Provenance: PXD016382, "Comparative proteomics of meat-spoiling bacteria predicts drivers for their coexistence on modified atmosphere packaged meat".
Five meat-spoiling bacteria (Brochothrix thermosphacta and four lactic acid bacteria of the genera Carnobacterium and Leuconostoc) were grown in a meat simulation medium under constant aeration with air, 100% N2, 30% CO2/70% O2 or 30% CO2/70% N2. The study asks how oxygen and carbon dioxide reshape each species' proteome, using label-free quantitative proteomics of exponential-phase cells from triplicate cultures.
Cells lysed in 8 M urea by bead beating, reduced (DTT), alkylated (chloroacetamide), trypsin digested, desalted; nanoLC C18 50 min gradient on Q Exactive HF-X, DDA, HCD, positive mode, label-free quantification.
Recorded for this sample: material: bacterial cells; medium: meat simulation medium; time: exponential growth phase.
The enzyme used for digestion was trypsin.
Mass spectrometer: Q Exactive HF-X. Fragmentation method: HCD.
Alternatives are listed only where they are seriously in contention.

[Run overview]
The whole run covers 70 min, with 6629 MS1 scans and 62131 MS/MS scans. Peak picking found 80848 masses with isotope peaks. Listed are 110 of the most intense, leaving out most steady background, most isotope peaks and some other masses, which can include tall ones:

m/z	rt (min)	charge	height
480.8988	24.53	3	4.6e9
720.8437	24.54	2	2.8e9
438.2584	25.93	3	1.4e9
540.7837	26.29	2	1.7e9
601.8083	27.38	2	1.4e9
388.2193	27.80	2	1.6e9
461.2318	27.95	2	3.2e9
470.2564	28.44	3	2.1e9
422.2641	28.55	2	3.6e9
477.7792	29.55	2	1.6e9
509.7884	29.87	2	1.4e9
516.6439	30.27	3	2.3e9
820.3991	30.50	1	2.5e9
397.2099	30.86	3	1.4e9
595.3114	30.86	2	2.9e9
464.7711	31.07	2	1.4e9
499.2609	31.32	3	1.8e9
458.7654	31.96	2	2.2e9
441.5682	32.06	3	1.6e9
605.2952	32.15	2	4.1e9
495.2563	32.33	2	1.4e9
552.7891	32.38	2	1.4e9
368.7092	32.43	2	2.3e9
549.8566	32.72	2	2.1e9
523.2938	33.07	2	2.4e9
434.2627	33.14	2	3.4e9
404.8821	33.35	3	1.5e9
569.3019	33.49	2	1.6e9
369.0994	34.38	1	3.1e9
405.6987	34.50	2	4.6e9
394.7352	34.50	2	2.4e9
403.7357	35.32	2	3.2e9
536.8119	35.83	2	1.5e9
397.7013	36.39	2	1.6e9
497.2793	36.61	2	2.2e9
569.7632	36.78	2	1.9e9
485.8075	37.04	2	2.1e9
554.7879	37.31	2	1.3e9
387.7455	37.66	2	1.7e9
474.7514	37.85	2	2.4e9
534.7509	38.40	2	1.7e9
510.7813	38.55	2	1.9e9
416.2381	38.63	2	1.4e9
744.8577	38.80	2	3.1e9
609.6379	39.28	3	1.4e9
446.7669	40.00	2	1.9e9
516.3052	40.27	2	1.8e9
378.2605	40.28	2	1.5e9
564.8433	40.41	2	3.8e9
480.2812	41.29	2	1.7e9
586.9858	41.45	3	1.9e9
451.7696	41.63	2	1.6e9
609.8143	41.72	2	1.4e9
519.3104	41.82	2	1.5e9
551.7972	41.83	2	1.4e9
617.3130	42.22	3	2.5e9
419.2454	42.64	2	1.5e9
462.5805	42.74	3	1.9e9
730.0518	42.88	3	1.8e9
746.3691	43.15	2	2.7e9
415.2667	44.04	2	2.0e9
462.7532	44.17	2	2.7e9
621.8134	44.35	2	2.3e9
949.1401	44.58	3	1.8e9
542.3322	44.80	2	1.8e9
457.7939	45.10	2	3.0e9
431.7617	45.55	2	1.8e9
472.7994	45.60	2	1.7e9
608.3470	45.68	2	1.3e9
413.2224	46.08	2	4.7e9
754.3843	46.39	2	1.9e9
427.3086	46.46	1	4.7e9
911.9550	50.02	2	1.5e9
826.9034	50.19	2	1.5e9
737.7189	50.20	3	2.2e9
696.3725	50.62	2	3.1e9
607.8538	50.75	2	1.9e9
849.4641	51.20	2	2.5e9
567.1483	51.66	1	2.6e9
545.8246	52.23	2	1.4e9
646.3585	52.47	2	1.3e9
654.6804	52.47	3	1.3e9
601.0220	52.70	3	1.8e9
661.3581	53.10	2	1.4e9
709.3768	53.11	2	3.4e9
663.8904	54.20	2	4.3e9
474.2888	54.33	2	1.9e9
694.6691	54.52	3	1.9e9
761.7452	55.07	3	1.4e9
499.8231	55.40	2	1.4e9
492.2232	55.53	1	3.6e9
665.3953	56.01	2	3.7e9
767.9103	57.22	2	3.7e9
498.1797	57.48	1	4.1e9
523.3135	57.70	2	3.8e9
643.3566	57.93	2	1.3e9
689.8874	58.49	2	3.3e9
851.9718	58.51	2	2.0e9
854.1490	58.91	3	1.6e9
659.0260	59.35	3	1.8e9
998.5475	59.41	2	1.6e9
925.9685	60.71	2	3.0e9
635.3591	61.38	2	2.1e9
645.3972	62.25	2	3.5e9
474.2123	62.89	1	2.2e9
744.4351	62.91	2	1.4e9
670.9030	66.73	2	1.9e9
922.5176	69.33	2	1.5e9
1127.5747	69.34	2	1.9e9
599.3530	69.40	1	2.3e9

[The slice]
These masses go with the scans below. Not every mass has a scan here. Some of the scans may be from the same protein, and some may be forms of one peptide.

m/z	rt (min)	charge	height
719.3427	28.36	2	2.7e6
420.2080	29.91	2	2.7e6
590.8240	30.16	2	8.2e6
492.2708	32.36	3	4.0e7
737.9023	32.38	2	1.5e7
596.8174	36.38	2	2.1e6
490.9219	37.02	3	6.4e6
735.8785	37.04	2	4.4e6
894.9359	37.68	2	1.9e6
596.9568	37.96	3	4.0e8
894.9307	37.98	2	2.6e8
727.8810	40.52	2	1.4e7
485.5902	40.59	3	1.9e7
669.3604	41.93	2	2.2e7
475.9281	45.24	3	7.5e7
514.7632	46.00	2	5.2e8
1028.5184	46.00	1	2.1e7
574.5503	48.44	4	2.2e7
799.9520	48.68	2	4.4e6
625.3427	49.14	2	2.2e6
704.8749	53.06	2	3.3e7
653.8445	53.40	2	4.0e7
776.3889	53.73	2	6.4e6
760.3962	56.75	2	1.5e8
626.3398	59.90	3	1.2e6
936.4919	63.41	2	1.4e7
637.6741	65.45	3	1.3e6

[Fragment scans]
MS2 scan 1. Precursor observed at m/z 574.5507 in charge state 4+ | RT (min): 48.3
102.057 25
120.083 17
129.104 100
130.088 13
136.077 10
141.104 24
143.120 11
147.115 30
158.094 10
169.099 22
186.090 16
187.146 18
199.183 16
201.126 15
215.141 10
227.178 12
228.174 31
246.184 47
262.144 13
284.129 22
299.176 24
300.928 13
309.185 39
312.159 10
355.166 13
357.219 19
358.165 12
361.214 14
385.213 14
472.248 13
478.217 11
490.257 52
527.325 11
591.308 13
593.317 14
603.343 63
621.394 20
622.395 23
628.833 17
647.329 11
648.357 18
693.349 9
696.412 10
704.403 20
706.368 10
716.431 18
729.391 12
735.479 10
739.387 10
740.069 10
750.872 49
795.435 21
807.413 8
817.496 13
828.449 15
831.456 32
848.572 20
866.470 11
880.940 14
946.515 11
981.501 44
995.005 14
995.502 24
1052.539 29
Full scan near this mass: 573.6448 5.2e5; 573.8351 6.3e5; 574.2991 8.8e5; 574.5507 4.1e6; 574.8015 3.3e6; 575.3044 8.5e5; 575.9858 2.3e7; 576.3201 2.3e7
Annotated peaks: none made
Leading candidate: not identified

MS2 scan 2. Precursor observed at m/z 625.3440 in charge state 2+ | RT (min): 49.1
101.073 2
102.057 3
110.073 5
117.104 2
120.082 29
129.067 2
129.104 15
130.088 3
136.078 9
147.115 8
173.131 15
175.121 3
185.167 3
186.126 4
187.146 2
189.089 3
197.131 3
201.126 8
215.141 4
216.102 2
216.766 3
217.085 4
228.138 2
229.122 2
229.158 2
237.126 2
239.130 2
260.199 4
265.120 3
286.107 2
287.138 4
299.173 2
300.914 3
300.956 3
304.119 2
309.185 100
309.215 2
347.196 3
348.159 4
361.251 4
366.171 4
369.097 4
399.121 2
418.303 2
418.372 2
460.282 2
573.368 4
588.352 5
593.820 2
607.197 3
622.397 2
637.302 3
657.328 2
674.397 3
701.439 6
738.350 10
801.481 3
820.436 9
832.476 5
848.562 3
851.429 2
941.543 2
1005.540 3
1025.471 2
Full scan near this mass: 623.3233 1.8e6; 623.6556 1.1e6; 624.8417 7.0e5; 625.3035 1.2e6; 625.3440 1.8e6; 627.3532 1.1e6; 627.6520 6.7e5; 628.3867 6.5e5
Annotated peaks: 175.121: y1 +R | 588.352: y5 | 701.439: y6 +L | 832.476: y7 +M | 217.085: b2 +TD | 304.119: b3 +S | 286.107: b3-18 | 189.089: a2 | 101.073: imm(Q)
Leading candidate: TDSLMLAQTIR as its M+1 isotope
Match confidence: 90%

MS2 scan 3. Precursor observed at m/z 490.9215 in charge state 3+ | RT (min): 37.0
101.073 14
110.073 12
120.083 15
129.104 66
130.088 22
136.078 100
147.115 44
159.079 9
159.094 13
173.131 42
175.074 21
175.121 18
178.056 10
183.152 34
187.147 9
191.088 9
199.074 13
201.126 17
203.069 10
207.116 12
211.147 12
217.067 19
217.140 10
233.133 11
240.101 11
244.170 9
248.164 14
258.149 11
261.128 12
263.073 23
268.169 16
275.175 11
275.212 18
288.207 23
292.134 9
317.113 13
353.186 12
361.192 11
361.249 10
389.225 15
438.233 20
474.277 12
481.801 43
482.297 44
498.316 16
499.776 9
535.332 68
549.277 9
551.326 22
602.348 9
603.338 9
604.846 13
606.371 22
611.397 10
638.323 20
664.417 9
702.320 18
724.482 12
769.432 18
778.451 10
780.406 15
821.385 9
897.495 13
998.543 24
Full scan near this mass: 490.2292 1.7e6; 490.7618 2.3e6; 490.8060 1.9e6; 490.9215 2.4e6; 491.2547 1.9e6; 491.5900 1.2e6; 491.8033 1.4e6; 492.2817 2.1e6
Annotated peaks: 147.115: y1 +K | 275.212: y2 +K | 535.332: y4 +PY | 268.169: y4^2+ | 606.371: y5 +A | 769.432: y6 +Y | 897.495: y8 +GA | 998.543: y9 +T | 499.776: y9^2+ | 604.846: y11^2+ +PI | 263.073: b2 +M[Oxidation]D | 702.320: b7 | 129.104: y1-18 | 130.088: y1-17 | 199.074: b2-64 | 638.323: b7-64 | 292.134: int. GAY | 389.225: int. PYK | 136.078: imm(Y)
Leading candidate: M[Oxidation]DPITGAYAPYKK
Match confidence: 99%

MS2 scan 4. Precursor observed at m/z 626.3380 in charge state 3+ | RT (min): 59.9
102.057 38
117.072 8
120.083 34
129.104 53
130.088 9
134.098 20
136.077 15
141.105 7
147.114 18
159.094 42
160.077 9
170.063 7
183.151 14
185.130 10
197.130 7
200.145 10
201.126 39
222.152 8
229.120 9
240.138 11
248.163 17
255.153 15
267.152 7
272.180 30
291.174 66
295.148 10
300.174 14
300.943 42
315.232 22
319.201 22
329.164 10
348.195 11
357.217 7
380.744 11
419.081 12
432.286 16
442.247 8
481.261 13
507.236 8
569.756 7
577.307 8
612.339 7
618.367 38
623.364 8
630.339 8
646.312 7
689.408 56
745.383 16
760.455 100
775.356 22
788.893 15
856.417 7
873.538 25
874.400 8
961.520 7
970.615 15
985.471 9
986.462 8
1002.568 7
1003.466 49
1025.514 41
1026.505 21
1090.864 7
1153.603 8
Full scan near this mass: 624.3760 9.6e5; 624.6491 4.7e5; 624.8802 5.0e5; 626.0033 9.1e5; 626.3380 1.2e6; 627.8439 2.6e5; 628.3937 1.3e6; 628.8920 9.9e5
Annotated peaks: 147.114: y1 +K | 248.163: y2 +T | 319.201: y3 +A | 432.286: y4 +L | 618.367: y5 +W | 689.408: y6 +A | 873.538: y8 +IA | 1002.568: y9 +E | 229.120: b2 +DI | 357.217: b3 +K | 745.383: b7 | 1003.466: b9 +EE | 129.104: y1-18 | 130.088: y1-17 | 612.339: b6-18 | 856.417: b8-18 | 201.126: a2 | 329.164: int. AAW | 442.247: int. IAAW | 102.057: imm(E) | 159.094: imm(W)
Leading candidate: DIKTATDEEIAAWLATK as its M+1 isotope
Match confidence: 99%

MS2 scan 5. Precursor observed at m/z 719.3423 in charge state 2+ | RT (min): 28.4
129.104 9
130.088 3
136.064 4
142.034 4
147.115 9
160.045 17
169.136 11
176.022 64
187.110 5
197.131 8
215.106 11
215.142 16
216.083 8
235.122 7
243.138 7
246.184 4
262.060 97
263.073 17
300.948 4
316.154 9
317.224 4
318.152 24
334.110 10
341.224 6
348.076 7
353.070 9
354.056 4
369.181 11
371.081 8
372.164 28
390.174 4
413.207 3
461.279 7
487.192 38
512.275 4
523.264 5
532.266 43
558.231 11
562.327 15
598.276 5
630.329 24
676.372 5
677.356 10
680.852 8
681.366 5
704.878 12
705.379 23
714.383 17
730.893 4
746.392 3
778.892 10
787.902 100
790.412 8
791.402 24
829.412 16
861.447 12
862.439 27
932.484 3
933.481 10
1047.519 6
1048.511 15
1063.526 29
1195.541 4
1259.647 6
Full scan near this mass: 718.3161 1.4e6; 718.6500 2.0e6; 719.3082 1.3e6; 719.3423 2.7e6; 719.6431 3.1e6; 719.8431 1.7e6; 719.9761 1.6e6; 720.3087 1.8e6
Annotated peaks: 147.115: y1 +K | 246.184: y2 +V | 461.279: y5 +GAS | 562.327: y6 +T | 677.356: y7 +D | 791.402: y8 +N | 862.439: y9 +A | 933.481: y10 +A | 1048.511: y11 +D | 1195.541: y12 +M[Oxidation] | 598.276: y12^2+ | 243.138: b2 +EI | 390.174: b3 +M[Oxidation] | 129.104: y1-18 | 130.088: y1-17 | 372.164: b3-18 | 487.192: b4-18 | 558.231: b5-18 | 215.142: a2 | 334.110: int. M[Oxidation]DA
Leading candidate: EIM[Oxidation]DAANDTGASVK
Match confidence: 99%

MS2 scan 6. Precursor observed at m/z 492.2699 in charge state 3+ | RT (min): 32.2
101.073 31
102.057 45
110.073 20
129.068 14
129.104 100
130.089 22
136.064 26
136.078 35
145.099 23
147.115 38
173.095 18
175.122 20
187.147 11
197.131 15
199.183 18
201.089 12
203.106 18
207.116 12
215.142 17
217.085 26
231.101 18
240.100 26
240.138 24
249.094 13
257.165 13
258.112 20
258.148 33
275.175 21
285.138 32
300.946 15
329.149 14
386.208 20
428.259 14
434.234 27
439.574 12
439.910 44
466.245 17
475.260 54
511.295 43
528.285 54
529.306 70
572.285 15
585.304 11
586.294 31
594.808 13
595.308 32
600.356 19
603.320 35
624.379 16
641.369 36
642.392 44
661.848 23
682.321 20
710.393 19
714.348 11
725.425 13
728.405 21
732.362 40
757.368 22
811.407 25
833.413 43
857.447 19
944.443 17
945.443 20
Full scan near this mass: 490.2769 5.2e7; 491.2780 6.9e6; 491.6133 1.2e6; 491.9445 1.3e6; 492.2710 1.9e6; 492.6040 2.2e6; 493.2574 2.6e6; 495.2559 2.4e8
Annotated peaks: 147.115: y1 +K | 275.175: y2 +Q | 475.260: y4 +AE | 603.320: y5 +Q | 732.362: y6 +E | 833.413: y7 +T | 258.148: b2 +KE | 428.259: b4 +GL | 529.306: b5 +T | 642.392: b6 +I | 129.104: y1-18 | 130.089: y1-17 | 257.165: y2-18 | 386.208: y3-18 | 585.304: y5-18 | 586.294: y5-17 | 714.348: y6-18 | 240.138: b2-18 | 511.295: b5-18 | 624.379: b6-18 | 725.425: b7-18 | 329.149: int. EQA | 101.073: imm(Q) | 102.057: imm(E)
Leading candidate: KEGLTITEQAEQK
Match confidence: 99%

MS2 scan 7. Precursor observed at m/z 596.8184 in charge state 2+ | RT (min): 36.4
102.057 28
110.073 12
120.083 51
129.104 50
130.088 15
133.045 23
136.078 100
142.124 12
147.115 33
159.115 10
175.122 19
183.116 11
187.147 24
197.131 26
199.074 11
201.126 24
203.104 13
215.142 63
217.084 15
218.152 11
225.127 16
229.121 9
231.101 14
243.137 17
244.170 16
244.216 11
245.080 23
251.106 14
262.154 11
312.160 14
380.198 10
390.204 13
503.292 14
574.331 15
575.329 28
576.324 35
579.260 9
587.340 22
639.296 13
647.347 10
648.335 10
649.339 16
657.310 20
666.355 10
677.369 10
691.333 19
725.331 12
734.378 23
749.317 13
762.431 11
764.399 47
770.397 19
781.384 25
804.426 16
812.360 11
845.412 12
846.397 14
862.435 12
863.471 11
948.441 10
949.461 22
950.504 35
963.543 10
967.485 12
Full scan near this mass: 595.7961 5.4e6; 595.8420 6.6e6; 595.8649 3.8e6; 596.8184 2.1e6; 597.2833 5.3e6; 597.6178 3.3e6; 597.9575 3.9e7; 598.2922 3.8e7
Annotated peaks: 175.122: y1 +R | 677.369: y6 | 764.399: y7 +S | 863.471: y8 +V | 950.504: y9 +S | 243.137: b2 +EL | 225.127: b2-18 | 312.160: b3-18 | 102.057: a1 | 215.142: a2
Leading candidate: ELSVSNSSITR
Match confidence: 99%

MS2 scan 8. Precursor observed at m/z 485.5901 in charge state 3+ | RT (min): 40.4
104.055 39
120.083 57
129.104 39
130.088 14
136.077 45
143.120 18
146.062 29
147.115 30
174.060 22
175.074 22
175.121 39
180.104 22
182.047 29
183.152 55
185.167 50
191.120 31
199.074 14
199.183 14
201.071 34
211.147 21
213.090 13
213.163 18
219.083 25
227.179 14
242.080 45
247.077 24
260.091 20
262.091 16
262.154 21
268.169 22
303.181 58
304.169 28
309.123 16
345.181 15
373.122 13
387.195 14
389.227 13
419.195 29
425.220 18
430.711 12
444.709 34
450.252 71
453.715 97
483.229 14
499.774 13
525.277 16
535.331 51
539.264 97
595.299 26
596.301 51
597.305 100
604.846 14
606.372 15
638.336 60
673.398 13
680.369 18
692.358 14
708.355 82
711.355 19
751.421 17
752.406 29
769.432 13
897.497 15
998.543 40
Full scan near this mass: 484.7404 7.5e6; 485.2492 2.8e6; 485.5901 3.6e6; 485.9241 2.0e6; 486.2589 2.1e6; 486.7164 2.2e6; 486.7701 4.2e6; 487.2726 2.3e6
Against scan 3, this peptide measures about 15.99 Da lighter. The peaks in common include that scan's y4, y4^2+, y5, y6, y8, y9, y9^2+ and y11^2+. Shifted by that mass: that scan's b2 to 247.077.
Annotated peaks: 147.115: y1 +K | 535.331: y4 +PYK | 268.169: y4^2+ | 606.372: y5 +A | 769.432: y6 +Y | 897.497: y8 +GA | 998.543: y9 +T | 499.774: y9^2+ | 604.846: y11^2+ +PI | 247.077: b2 +MD | 129.104: y1-18 | 130.088: y1-17 | 752.406: y6-17 | 219.083: a2 | 104.055: imm(M) | 136.077: imm(Y)
Leading candidate: MDPITGAYAPYKK
Match confidence: 99%

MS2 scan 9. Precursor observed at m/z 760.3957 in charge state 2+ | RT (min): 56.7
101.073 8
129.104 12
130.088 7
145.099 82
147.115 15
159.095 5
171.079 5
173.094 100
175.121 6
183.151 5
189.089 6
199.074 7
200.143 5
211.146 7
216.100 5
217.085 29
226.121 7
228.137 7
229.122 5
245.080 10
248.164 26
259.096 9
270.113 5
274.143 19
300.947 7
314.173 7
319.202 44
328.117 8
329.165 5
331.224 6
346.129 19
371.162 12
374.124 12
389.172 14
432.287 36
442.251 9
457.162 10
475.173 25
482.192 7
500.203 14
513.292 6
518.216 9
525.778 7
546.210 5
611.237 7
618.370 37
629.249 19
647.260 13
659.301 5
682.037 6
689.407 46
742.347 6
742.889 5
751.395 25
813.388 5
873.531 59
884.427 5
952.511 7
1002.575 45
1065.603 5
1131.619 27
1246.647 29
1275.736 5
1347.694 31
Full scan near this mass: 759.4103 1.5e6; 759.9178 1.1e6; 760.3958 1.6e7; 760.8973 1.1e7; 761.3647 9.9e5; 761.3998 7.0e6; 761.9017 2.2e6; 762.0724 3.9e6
Annotated peaks: 147.115: y1 +K | 248.164: y2 +T | 319.202: y3 +A | 432.287: y4 +L | 618.370: y5 +W | 689.407: y6 +A | 873.531: y8 +IA | 1002.575: y9 +E | 1131.619: y10 +E | 1246.647: y11 +D | 1347.694: y12 +T | 173.094: b2 +TA | 274.143: b3 +T | 389.172: b4 +D | 518.216: b5 +E | 647.260: b6 +E | 129.104: y1-18 | 130.088: y1-17 | 371.162: b4-18 | 500.203: b5-18 | 629.249: b6-18 | 145.099: a2 | 751.395: precursor-18^2+ | 189.089: int. TD-28 | 199.074: int. TD-18 | 217.085: int. TD | 245.080: int. DE | 259.096: int. EE | 314.173: int. EIA | 328.117: int. TDE-18 | 329.165: int. AAW | 346.129: int. TDE | 374.124: int. DEE | 442.251: int. IAAW | 475.173: int. TDEE | 159.095: imm(W)
Leading candidate: TATDEEIAAWLATK
Match confidence: 99%

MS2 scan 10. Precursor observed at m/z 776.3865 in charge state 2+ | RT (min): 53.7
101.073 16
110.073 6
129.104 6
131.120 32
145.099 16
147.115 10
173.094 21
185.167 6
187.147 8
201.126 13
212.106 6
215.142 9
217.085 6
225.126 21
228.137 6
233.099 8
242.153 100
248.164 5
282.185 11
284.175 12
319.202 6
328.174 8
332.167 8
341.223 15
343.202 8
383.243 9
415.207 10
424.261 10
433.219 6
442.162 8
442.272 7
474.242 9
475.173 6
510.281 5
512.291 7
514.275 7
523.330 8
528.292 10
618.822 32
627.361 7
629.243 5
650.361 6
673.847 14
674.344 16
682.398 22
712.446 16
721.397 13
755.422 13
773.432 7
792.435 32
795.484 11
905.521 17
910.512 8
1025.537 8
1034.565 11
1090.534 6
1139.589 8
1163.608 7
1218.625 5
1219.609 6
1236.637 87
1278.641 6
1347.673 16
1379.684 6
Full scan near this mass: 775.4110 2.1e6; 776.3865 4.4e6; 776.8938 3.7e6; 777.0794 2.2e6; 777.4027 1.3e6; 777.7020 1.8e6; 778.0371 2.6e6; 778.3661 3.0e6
Compared with scan 9, this peptide measures about 31.98 Da heavier. Shared peaks include scan 9's b2, y1, y2 and y3. Shifted by that mass: scan 9's y5 to 650.361, y6 to 721.397, y8 to 905.521, y9 to 1034.565, y10 to 1163.608.
Annotated peaks: 147.115: y1 +K | 248.164: y2 +T | 319.202: y3 +A | 650.361: y5 +W[Dioxidation]L | 721.397: y6 +A | 792.435: y7 +A | 905.521: y8 +I | 1034.565: y9 +E | 1163.608: y10 +E | 1278.641: y11 +D | 1379.684: y12 +T | 173.094: b2 +TA | 129.104: y1-18 | 629.243: b6-18 | 145.099: a2
Leading candidate: TATDEEIAAW[Dioxidation]LATK
Match confidence: 90%

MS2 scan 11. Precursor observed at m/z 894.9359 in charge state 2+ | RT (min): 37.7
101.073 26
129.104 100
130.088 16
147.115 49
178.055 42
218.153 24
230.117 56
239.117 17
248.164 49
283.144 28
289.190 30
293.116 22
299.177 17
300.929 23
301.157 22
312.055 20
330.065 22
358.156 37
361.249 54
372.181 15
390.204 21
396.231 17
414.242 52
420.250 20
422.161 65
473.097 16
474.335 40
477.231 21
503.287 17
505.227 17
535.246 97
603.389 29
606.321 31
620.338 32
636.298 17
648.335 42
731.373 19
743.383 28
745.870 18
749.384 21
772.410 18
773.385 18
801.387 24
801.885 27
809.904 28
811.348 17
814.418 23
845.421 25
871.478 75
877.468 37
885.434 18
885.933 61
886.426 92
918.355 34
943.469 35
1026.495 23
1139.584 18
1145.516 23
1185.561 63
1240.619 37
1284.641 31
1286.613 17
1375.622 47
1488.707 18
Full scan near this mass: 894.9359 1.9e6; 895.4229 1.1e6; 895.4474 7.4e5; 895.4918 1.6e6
Annotated peaks: 147.115: y1 +K | 248.164: y2 +T | 420.250: y4 +AT | 606.321: y6 +GE | 743.383: y7 +H | 814.418: y8 +A | 943.469: y9 +E | 1185.561: y11 +NQ | 1284.641: y12 +V | 773.385: y14^2+ +NF | 801.885: y15^2+ +G | 358.156: b3 +WGN | 505.227: b4 +F | 129.104: y1-18 | 130.088: y1-17 | 477.231: a4 | 885.933: precursor-18^2+ | 886.426: precursor-17^2+ | 101.073: imm(Q)
Leading candidate: WGNFVNQEAHGEATTK
Match confidence: 99%

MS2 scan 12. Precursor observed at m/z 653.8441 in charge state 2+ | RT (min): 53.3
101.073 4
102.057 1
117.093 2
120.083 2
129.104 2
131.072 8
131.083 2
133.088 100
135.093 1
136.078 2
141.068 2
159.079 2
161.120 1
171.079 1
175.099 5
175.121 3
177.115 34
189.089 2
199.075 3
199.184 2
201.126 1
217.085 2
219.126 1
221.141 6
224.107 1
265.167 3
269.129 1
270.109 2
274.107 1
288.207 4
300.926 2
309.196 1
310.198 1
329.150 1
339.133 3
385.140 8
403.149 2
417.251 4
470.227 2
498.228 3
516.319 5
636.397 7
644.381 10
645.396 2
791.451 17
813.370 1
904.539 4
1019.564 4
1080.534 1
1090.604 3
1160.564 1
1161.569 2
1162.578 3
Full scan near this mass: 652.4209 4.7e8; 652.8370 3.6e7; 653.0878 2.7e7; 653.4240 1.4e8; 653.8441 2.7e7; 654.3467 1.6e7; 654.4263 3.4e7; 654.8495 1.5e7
Annotated peaks: 175.121: y1 +R | 288.207: y2 +I | 417.251: y3 +E | 516.319: y4 +V | 644.381: y5 +Q | 791.451: y6 +F | 904.539: y7 +L | 1019.564: y8 +D | 1090.604: y9 +A | 217.085: b2 +ES | 403.149: b4 +AD | 199.075: b2-18 | 270.109: b3-18 | 385.140: b4-18 | 498.228: b5-18 | 102.057: a1 | 189.089: a2 | 274.107: int. SAD | 101.073: imm(Q) | 120.083: imm(F)
Leading candidate: ESADLFQVEIR
Match confidence: 99%

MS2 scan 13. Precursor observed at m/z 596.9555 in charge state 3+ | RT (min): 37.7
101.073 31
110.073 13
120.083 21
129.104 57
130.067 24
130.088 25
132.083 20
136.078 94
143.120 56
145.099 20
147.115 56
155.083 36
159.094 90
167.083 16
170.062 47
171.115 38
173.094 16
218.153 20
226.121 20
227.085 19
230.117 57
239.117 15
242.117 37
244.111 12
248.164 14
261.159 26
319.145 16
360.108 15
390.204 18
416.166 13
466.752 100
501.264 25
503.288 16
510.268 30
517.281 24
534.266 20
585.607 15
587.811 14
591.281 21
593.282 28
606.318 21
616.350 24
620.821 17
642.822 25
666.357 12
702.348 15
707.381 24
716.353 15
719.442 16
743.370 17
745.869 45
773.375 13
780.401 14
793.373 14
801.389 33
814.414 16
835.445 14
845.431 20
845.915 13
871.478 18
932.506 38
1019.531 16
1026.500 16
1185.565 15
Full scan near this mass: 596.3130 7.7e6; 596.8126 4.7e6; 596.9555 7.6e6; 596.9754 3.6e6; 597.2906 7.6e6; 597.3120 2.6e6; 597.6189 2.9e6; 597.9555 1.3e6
The same neutral mass as scan 11, in a different charge state and at about the same time. Shared peaks include that scan's y1, y2, y6, y7, y8, y11 and y14^2+.
Annotated peaks: 147.115: y1 +K | 248.164: y2 +T | 606.318: y6 | 743.370: y7 +H | 814.414: y8 +A | 1185.565: y11 +NQE | 593.282: y11^2+ | 642.822: y12^2+ +V | 716.353: y13^2+ +F | 773.375: y14^2+ +N | 244.111: b2 +WG | 129.104: y1-18 | 130.088: y1-17 | 793.373: y15-17^2+ | 591.281: precursor-17^3+ | 319.145: int. GNF | 101.073: imm(Q) | 110.073: imm(H) | 120.083: imm(F) | 159.094: imm(W)
Leading candidate: WGNFVNQEAHGEATTK
Match confidence: 99%
Probable co-eluting peptide: DGKITESDYNYINEK/3 at m/z 596.96, with 390.204: y3 | 503.288: y4 | 666.357: y5 | 780.401: y6

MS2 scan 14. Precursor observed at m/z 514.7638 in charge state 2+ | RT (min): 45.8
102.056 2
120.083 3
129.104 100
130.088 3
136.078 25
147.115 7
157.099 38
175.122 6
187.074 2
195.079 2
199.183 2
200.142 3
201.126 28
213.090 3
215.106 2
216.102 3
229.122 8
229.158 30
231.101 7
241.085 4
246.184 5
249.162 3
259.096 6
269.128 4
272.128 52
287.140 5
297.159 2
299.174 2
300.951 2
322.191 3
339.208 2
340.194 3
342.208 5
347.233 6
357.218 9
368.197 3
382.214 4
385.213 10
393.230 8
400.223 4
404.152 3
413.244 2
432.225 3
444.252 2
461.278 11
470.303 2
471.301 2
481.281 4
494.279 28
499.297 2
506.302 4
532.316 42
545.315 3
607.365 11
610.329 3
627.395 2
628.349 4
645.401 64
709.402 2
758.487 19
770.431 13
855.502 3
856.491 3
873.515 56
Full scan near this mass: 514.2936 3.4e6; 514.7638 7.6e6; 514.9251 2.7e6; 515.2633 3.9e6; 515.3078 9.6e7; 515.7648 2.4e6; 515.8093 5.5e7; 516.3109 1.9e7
Annotated peaks: 175.122: y1 +R | 322.191: y2 +F | 393.230: y3 +A | 494.279: y4 +T | 607.365: y5 +L | 770.431: y6 +Y | 259.096: b2 +EE | 241.085: b2-18 | 404.152: b3-18 | 102.056: a1 | 231.101: a2 | 120.083: imm(F) | 136.078: imm(Y)
Leading candidate: EEYLTAFR
Match confidence: 99%
Probable co-eluting peptide: GVDILANTVK/2 at m/z 515.31, with 147.115: y1 | 157.099: b2 | 246.184: y2 | 272.128: b3 | 347.233: y3 | 385.213: b4 | 461.278: y4 | 532.316: y5 | 645.401: y6 | 758.487: y7 | 873.515: y8

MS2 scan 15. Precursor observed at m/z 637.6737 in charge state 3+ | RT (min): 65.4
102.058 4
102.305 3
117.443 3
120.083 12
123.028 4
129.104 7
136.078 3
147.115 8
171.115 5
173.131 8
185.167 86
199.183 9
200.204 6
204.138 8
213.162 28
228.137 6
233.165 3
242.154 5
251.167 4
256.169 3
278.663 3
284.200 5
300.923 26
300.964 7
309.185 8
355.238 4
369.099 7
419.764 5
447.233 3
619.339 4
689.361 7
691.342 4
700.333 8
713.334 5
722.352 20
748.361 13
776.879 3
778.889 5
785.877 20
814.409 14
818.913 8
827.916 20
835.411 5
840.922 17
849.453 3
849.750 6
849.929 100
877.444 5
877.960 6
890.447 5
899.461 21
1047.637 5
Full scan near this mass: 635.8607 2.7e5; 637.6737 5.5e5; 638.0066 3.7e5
Annotated peaks: none made
Leading candidate: not identified

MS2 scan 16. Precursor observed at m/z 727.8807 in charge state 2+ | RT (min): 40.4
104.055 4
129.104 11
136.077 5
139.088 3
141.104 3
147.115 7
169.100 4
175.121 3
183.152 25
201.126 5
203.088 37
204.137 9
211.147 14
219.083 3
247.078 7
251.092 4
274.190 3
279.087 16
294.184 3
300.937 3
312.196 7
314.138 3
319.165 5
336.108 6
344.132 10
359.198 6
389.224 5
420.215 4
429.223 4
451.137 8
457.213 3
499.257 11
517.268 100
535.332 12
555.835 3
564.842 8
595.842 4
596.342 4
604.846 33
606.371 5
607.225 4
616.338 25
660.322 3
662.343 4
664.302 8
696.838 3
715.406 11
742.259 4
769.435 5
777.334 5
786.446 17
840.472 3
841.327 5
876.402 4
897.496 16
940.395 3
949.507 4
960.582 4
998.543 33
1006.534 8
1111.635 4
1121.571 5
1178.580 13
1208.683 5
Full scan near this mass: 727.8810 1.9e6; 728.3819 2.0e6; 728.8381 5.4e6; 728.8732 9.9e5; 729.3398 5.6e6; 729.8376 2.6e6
Same neutral mass as scan 8, in a different charge state and at about the same time. Recurring here: scan 8's b2, y1, y4, y5, y6, y8, y9 and y11^2+.
Annotated peaks: 147.115: y1 +K | 535.332: y4 +PYK | 606.371: y5 +A | 769.435: y6 +Y | 840.472: y7 +A | 897.496: y8 +G | 998.543: y9 +T | 1111.635: y10 +I | 1208.683: y11 +P | 604.846: y11^2+ | 247.078: b2 +MD | 344.132: b3 +P | 457.213: b4 +I | 129.104: y1-18 | 595.842: y11-18^2+ | 219.083: a2 | 429.223: a4 | 294.184: int. PIT-18 | 312.196: int. PIT | 389.224: int. PYK | 104.055: imm(M) | 136.077: imm(Y) | 596.342: y11-18^2+ M+1
Leading candidate: MDPITGAYAPYKK
Match confidence: 99%
Probable co-eluting peptide: M[Oxidation]MGDGYAVVPTDGK/2 at m/z 728.84, with 204.137: y2 | 279.087: b2 | 319.165: y3 | 336.108: b3 | 420.215: y4 | 451.137: b4 | 517.268: y5 | 616.338: y6 | 715.406: y7 | 742.259: b7 | 786.446: y8 | 841.327: b8 | 949.507: y9 | 1006.534: y10 | 1178.580: y12

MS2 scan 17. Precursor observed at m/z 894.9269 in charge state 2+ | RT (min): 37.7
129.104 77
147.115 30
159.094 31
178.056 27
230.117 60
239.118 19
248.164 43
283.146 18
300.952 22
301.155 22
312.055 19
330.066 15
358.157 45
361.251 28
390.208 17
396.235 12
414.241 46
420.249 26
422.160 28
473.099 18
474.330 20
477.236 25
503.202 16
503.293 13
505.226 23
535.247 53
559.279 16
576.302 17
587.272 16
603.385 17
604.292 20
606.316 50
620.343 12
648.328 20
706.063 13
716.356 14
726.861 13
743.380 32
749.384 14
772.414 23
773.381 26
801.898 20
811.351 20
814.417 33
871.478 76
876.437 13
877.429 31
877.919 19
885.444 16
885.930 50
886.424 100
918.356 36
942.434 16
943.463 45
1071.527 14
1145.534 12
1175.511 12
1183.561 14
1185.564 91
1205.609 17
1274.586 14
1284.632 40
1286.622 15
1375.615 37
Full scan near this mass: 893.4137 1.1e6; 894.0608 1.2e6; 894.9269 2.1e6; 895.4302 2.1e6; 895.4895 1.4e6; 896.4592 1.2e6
The same neutral mass as scan 13, at another charge and at about the same time. Shared peaks include that scan's y1, y2, y6, y7, y8, y11, y13^2+ and y14^2+.
Annotated peaks: 147.115: y1 +K | 248.164: y2 +T | 420.249: y4 +AT | 606.316: y6 +GE | 743.380: y7 +H | 814.417: y8 +A | 943.463: y9 +E | 1071.527: y10 +Q | 1185.564: y11 +N | 1284.632: y12 +V | 716.356: y13^2+ +F | 773.381: y14^2+ +N | 801.898: y15^2+ +G | 358.157: b3 +WGN | 505.226: b4 +F | 604.292: b5 +V | 1183.561: b10 | 129.104: y1-18 | 587.272: b5-17 | 576.302: a5 | 885.930: precursor-18^2+ | 886.424: precursor-17^2+ | 159.094: imm(W)
Leading candidate: WGNFVNQEAHGEATTK
Match confidence: 90%

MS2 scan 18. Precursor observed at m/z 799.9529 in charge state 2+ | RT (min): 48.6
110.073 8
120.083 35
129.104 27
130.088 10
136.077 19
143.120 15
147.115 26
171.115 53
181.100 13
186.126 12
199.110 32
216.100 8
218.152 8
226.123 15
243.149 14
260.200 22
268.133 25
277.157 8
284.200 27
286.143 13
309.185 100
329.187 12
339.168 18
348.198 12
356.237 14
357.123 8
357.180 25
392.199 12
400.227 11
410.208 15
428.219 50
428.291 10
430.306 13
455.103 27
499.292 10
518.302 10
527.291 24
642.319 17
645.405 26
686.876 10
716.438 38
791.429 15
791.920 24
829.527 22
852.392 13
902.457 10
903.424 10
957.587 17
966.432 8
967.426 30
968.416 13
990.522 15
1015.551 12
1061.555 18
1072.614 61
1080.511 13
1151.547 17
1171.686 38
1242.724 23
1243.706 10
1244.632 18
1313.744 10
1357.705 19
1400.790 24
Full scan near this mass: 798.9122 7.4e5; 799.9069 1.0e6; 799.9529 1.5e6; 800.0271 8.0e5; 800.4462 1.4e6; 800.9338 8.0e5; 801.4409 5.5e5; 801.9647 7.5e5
Annotated peaks: none made
Leading candidate: unidentified

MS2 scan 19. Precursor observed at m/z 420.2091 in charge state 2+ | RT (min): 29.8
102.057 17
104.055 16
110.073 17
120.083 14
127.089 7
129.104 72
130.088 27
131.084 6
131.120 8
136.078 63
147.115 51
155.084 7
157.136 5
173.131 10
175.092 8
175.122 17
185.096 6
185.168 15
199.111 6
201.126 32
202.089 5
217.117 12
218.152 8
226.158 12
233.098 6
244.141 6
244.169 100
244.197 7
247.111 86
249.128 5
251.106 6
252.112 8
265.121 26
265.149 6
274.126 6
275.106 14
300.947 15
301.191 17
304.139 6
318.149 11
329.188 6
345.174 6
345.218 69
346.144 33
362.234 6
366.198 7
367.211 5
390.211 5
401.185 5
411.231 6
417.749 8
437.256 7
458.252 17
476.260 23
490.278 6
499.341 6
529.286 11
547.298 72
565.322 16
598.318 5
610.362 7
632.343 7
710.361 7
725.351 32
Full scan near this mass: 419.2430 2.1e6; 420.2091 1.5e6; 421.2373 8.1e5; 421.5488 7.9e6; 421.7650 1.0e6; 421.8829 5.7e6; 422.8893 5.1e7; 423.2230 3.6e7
Annotated peaks: 147.115: y1 +K | 244.169: y2 +P | 345.218: y3 +T | 476.260: y4 +M | 547.298: y5 +A | 710.361: y6 +Y | 129.104: y1-18 | 130.088: y1-17 | 226.158: y2-18 | 458.252: y4-18 | 529.286: y5-18 | 265.149: y5-18^2+ | 275.106: b2-18 | 346.144: b3-18 | 102.057: a1 | 265.121: a2 | 199.111: int. TP | 233.098: int. MT | 304.139: int. AMT | 104.055: imm(M) | 136.078: imm(Y)
Leading candidate: EYAMTPK
Match confidence: 99%

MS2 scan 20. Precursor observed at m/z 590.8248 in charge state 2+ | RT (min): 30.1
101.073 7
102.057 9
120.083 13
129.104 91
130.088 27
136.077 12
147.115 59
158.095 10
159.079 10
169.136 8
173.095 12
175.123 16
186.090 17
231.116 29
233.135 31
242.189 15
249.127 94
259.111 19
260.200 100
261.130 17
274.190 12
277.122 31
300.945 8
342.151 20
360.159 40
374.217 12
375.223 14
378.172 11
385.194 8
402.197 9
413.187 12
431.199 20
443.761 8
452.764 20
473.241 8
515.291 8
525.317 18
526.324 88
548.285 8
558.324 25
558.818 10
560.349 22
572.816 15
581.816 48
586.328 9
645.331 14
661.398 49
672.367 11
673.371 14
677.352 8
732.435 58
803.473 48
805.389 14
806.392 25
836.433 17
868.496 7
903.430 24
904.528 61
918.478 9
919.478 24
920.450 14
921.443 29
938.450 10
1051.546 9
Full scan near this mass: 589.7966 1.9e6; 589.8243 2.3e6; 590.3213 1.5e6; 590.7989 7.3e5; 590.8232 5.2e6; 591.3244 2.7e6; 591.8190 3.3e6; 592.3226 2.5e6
Annotated peaks: 147.115: y1 +K | 260.200: y2 +I | 560.349: y5 +GKD | 661.398: y6 +T | 732.435: y7 +A | 803.473: y8 +A | 904.528: y9 +T | 452.764: y9^2+ | 277.122: b2 +EF | 378.172: b3 +T | 921.443: b9 | 129.104: y1-18 | 130.088: y1-17 | 242.189: y2-18 | 443.761: y9-18^2+ | 259.111: b2-18 | 360.159: b3-18 | 431.199: b4-18 | 903.430: b9-18 | 102.057: a1 | 249.127: a2 | 581.816: precursor-18^2+ | 159.079: int. TG | 173.095: int. TA | 120.083: imm(F)
Leading candidate: EFTAATGKDIK
Match confidence: 99%

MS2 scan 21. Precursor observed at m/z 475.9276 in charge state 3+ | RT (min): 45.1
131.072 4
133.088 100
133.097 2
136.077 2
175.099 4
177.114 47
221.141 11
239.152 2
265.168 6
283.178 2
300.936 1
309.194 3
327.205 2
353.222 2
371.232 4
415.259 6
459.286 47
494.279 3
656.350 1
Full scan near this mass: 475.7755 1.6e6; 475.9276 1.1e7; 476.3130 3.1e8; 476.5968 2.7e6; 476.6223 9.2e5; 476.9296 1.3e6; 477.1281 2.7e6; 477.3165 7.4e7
Annotated peaks: 494.279: y4 | 136.077: imm(Y)
Leading candidate: QLREEYLTAFR
Match confidence: 60%
Close rivals: something else (prob. 40%)

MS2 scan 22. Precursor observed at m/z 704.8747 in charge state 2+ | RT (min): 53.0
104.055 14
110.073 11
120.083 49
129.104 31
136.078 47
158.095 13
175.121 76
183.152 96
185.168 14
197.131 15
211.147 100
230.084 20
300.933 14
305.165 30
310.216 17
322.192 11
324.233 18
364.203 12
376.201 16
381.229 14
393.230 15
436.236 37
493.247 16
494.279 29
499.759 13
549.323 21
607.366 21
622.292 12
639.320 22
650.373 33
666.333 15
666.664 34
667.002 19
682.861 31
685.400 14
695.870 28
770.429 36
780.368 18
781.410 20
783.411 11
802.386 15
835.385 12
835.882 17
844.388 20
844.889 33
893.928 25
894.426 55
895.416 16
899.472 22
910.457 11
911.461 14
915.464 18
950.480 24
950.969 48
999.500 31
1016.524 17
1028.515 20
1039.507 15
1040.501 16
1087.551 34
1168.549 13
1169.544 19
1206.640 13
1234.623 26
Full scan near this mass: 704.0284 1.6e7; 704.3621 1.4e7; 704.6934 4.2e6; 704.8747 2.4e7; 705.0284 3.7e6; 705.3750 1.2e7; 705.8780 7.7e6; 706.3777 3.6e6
Against scan 14, the neutral mass is about 380.22 Da heavier. Shared peaks include that scan's y1, y2, y3, y4, y5 and y6. Shifted by that mass: that scan's b2 to 639.320 (b5 here).
Annotated peaks: 175.121: y1 +R | 322.192: y2 +F | 393.230: y3 +A | 494.279: y4 +T | 607.366: y5 +L | 770.429: y6 +Y | 899.472: y7 +E | 1028.515: y8 +E | 381.229: b3 +[Gln->pyro-Glu]-QLR | 639.320: b5 +EE | 802.386: b6 +Y | 915.464: b7 +L | 1016.524: b8 +T | 1087.551: b9 +A | 1234.623: b10 +F | 158.095: y1-17 | 305.165: y2-17 | 376.201: y3-17 | 364.203: b3-17 | 493.247: b4-17 | 622.292: b5-17 | 999.500: b8-17 | 499.759: b8-18^2+ | 197.131: a2 | 1206.640: a10 | 695.870: precursor-18^2+ | 120.083: imm(F) | 136.078: imm(Y)
Leading candidate: [Gln->pyro-Glu]-QLREEYLTAFR
Match confidence: 99%

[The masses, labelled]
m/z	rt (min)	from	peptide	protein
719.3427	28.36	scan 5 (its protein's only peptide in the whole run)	EIM[Oxidation]DAANDTGASVK	rpsG (rests on one peptide)
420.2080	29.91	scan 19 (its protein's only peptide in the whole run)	EYAMTPK	AraC family transcriptional regulator (A0AAW9JQI8) (rests on one peptide)
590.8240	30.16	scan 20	EFTAATGKDIK	Lipoprotein (A0AAW9K2Y8)
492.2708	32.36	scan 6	KEGLTITEQAEQK	UPF0291 protein RAK27_05765 (A0AAW9K454)
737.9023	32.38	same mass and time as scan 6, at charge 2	KEGLTITEQAEQK	UPF0291 protein RAK27_05765 (A0AAW9K454)
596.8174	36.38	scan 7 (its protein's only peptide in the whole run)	ELSVSNSSITR	MurR/RpiR family transcriptional regulator (A0AAW9K3Z1) (rests on one peptide)
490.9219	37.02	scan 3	M[Oxidation]DPITGAYAPYKK	Lipoprotein (A0AAW9K2Y8)
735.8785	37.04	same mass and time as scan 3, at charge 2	M[Oxidation]DPITGAYAPYKK	Lipoprotein (A0AAW9K2Y8)
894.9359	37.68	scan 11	WGNFVNQEAHGEATTK	lgt
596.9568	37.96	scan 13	WGNFVNQEAHGEATTK	lgt
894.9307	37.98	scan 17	WGNFVNQEAHGEATTK	lgt
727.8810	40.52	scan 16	MDPITGAYAPYKK	Lipoprotein (A0AAW9K2Y8)
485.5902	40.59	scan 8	MDPITGAYAPYKK	Lipoprotein (A0AAW9K2Y8)
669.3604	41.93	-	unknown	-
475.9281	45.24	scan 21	QLREEYLTAFR (uncertain)	UPF0291 protein RAK27_05765 (A0AAW9K454), if the peptide is right
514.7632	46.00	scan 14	EEYLTAFR	UPF0291 protein RAK27_05765 (A0AAW9K454)
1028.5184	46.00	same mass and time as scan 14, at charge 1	EEYLTAFR	UPF0291 protein RAK27_05765 (A0AAW9K454)
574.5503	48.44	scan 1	unknown	-
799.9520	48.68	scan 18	unknown	-
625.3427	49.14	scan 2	TDSLMLAQTIR as its M+1 isotope	lgt
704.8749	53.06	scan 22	[Gln->pyro-Glu]-QLREEYLTAFR	UPF0291 protein RAK27_05765 (A0AAW9K454)
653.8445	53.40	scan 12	ESADLFQVEIR	Lipoprotein (A0AAW9K2Y8)
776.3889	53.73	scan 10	TATDEEIAAW[Dioxidation]LATK	Lipoprotein (A0AAW9K2Y8)
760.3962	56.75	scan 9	TATDEEIAAWLATK	Lipoprotein (A0AAW9K2Y8)
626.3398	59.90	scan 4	DIKTATDEEIAAWLATK as its M+1 isotope	Lipoprotein (A0AAW9K2Y8)
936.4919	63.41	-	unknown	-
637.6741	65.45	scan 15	unknown	-

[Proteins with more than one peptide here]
- Scans 2, 11, 13 and 17: 2 peptides of Phosphatidylglycerol--prolipoprotein diacylglyceryl transferase (lgt, A0AAW9JT89). These scans cover residues 138-153 and 229-239 of its 279 residues.
- Scans 3, 4, 8, 9, 10, 12, 16 and 20: 5 peptides of Lipoprotein (RAK27_10515, A0AAW9K2Y8). These scans cover residues 220-244, 304-314 and 343-355 of its 355 residues.
- Scans 6, 14 and 22: 3 peptides of UPF0291 protein RAK27_05765 (RAK27_05765, A0AAW9K454). These scans cover residues 19-42 of its 79 residues. Scan 21 may belong here too.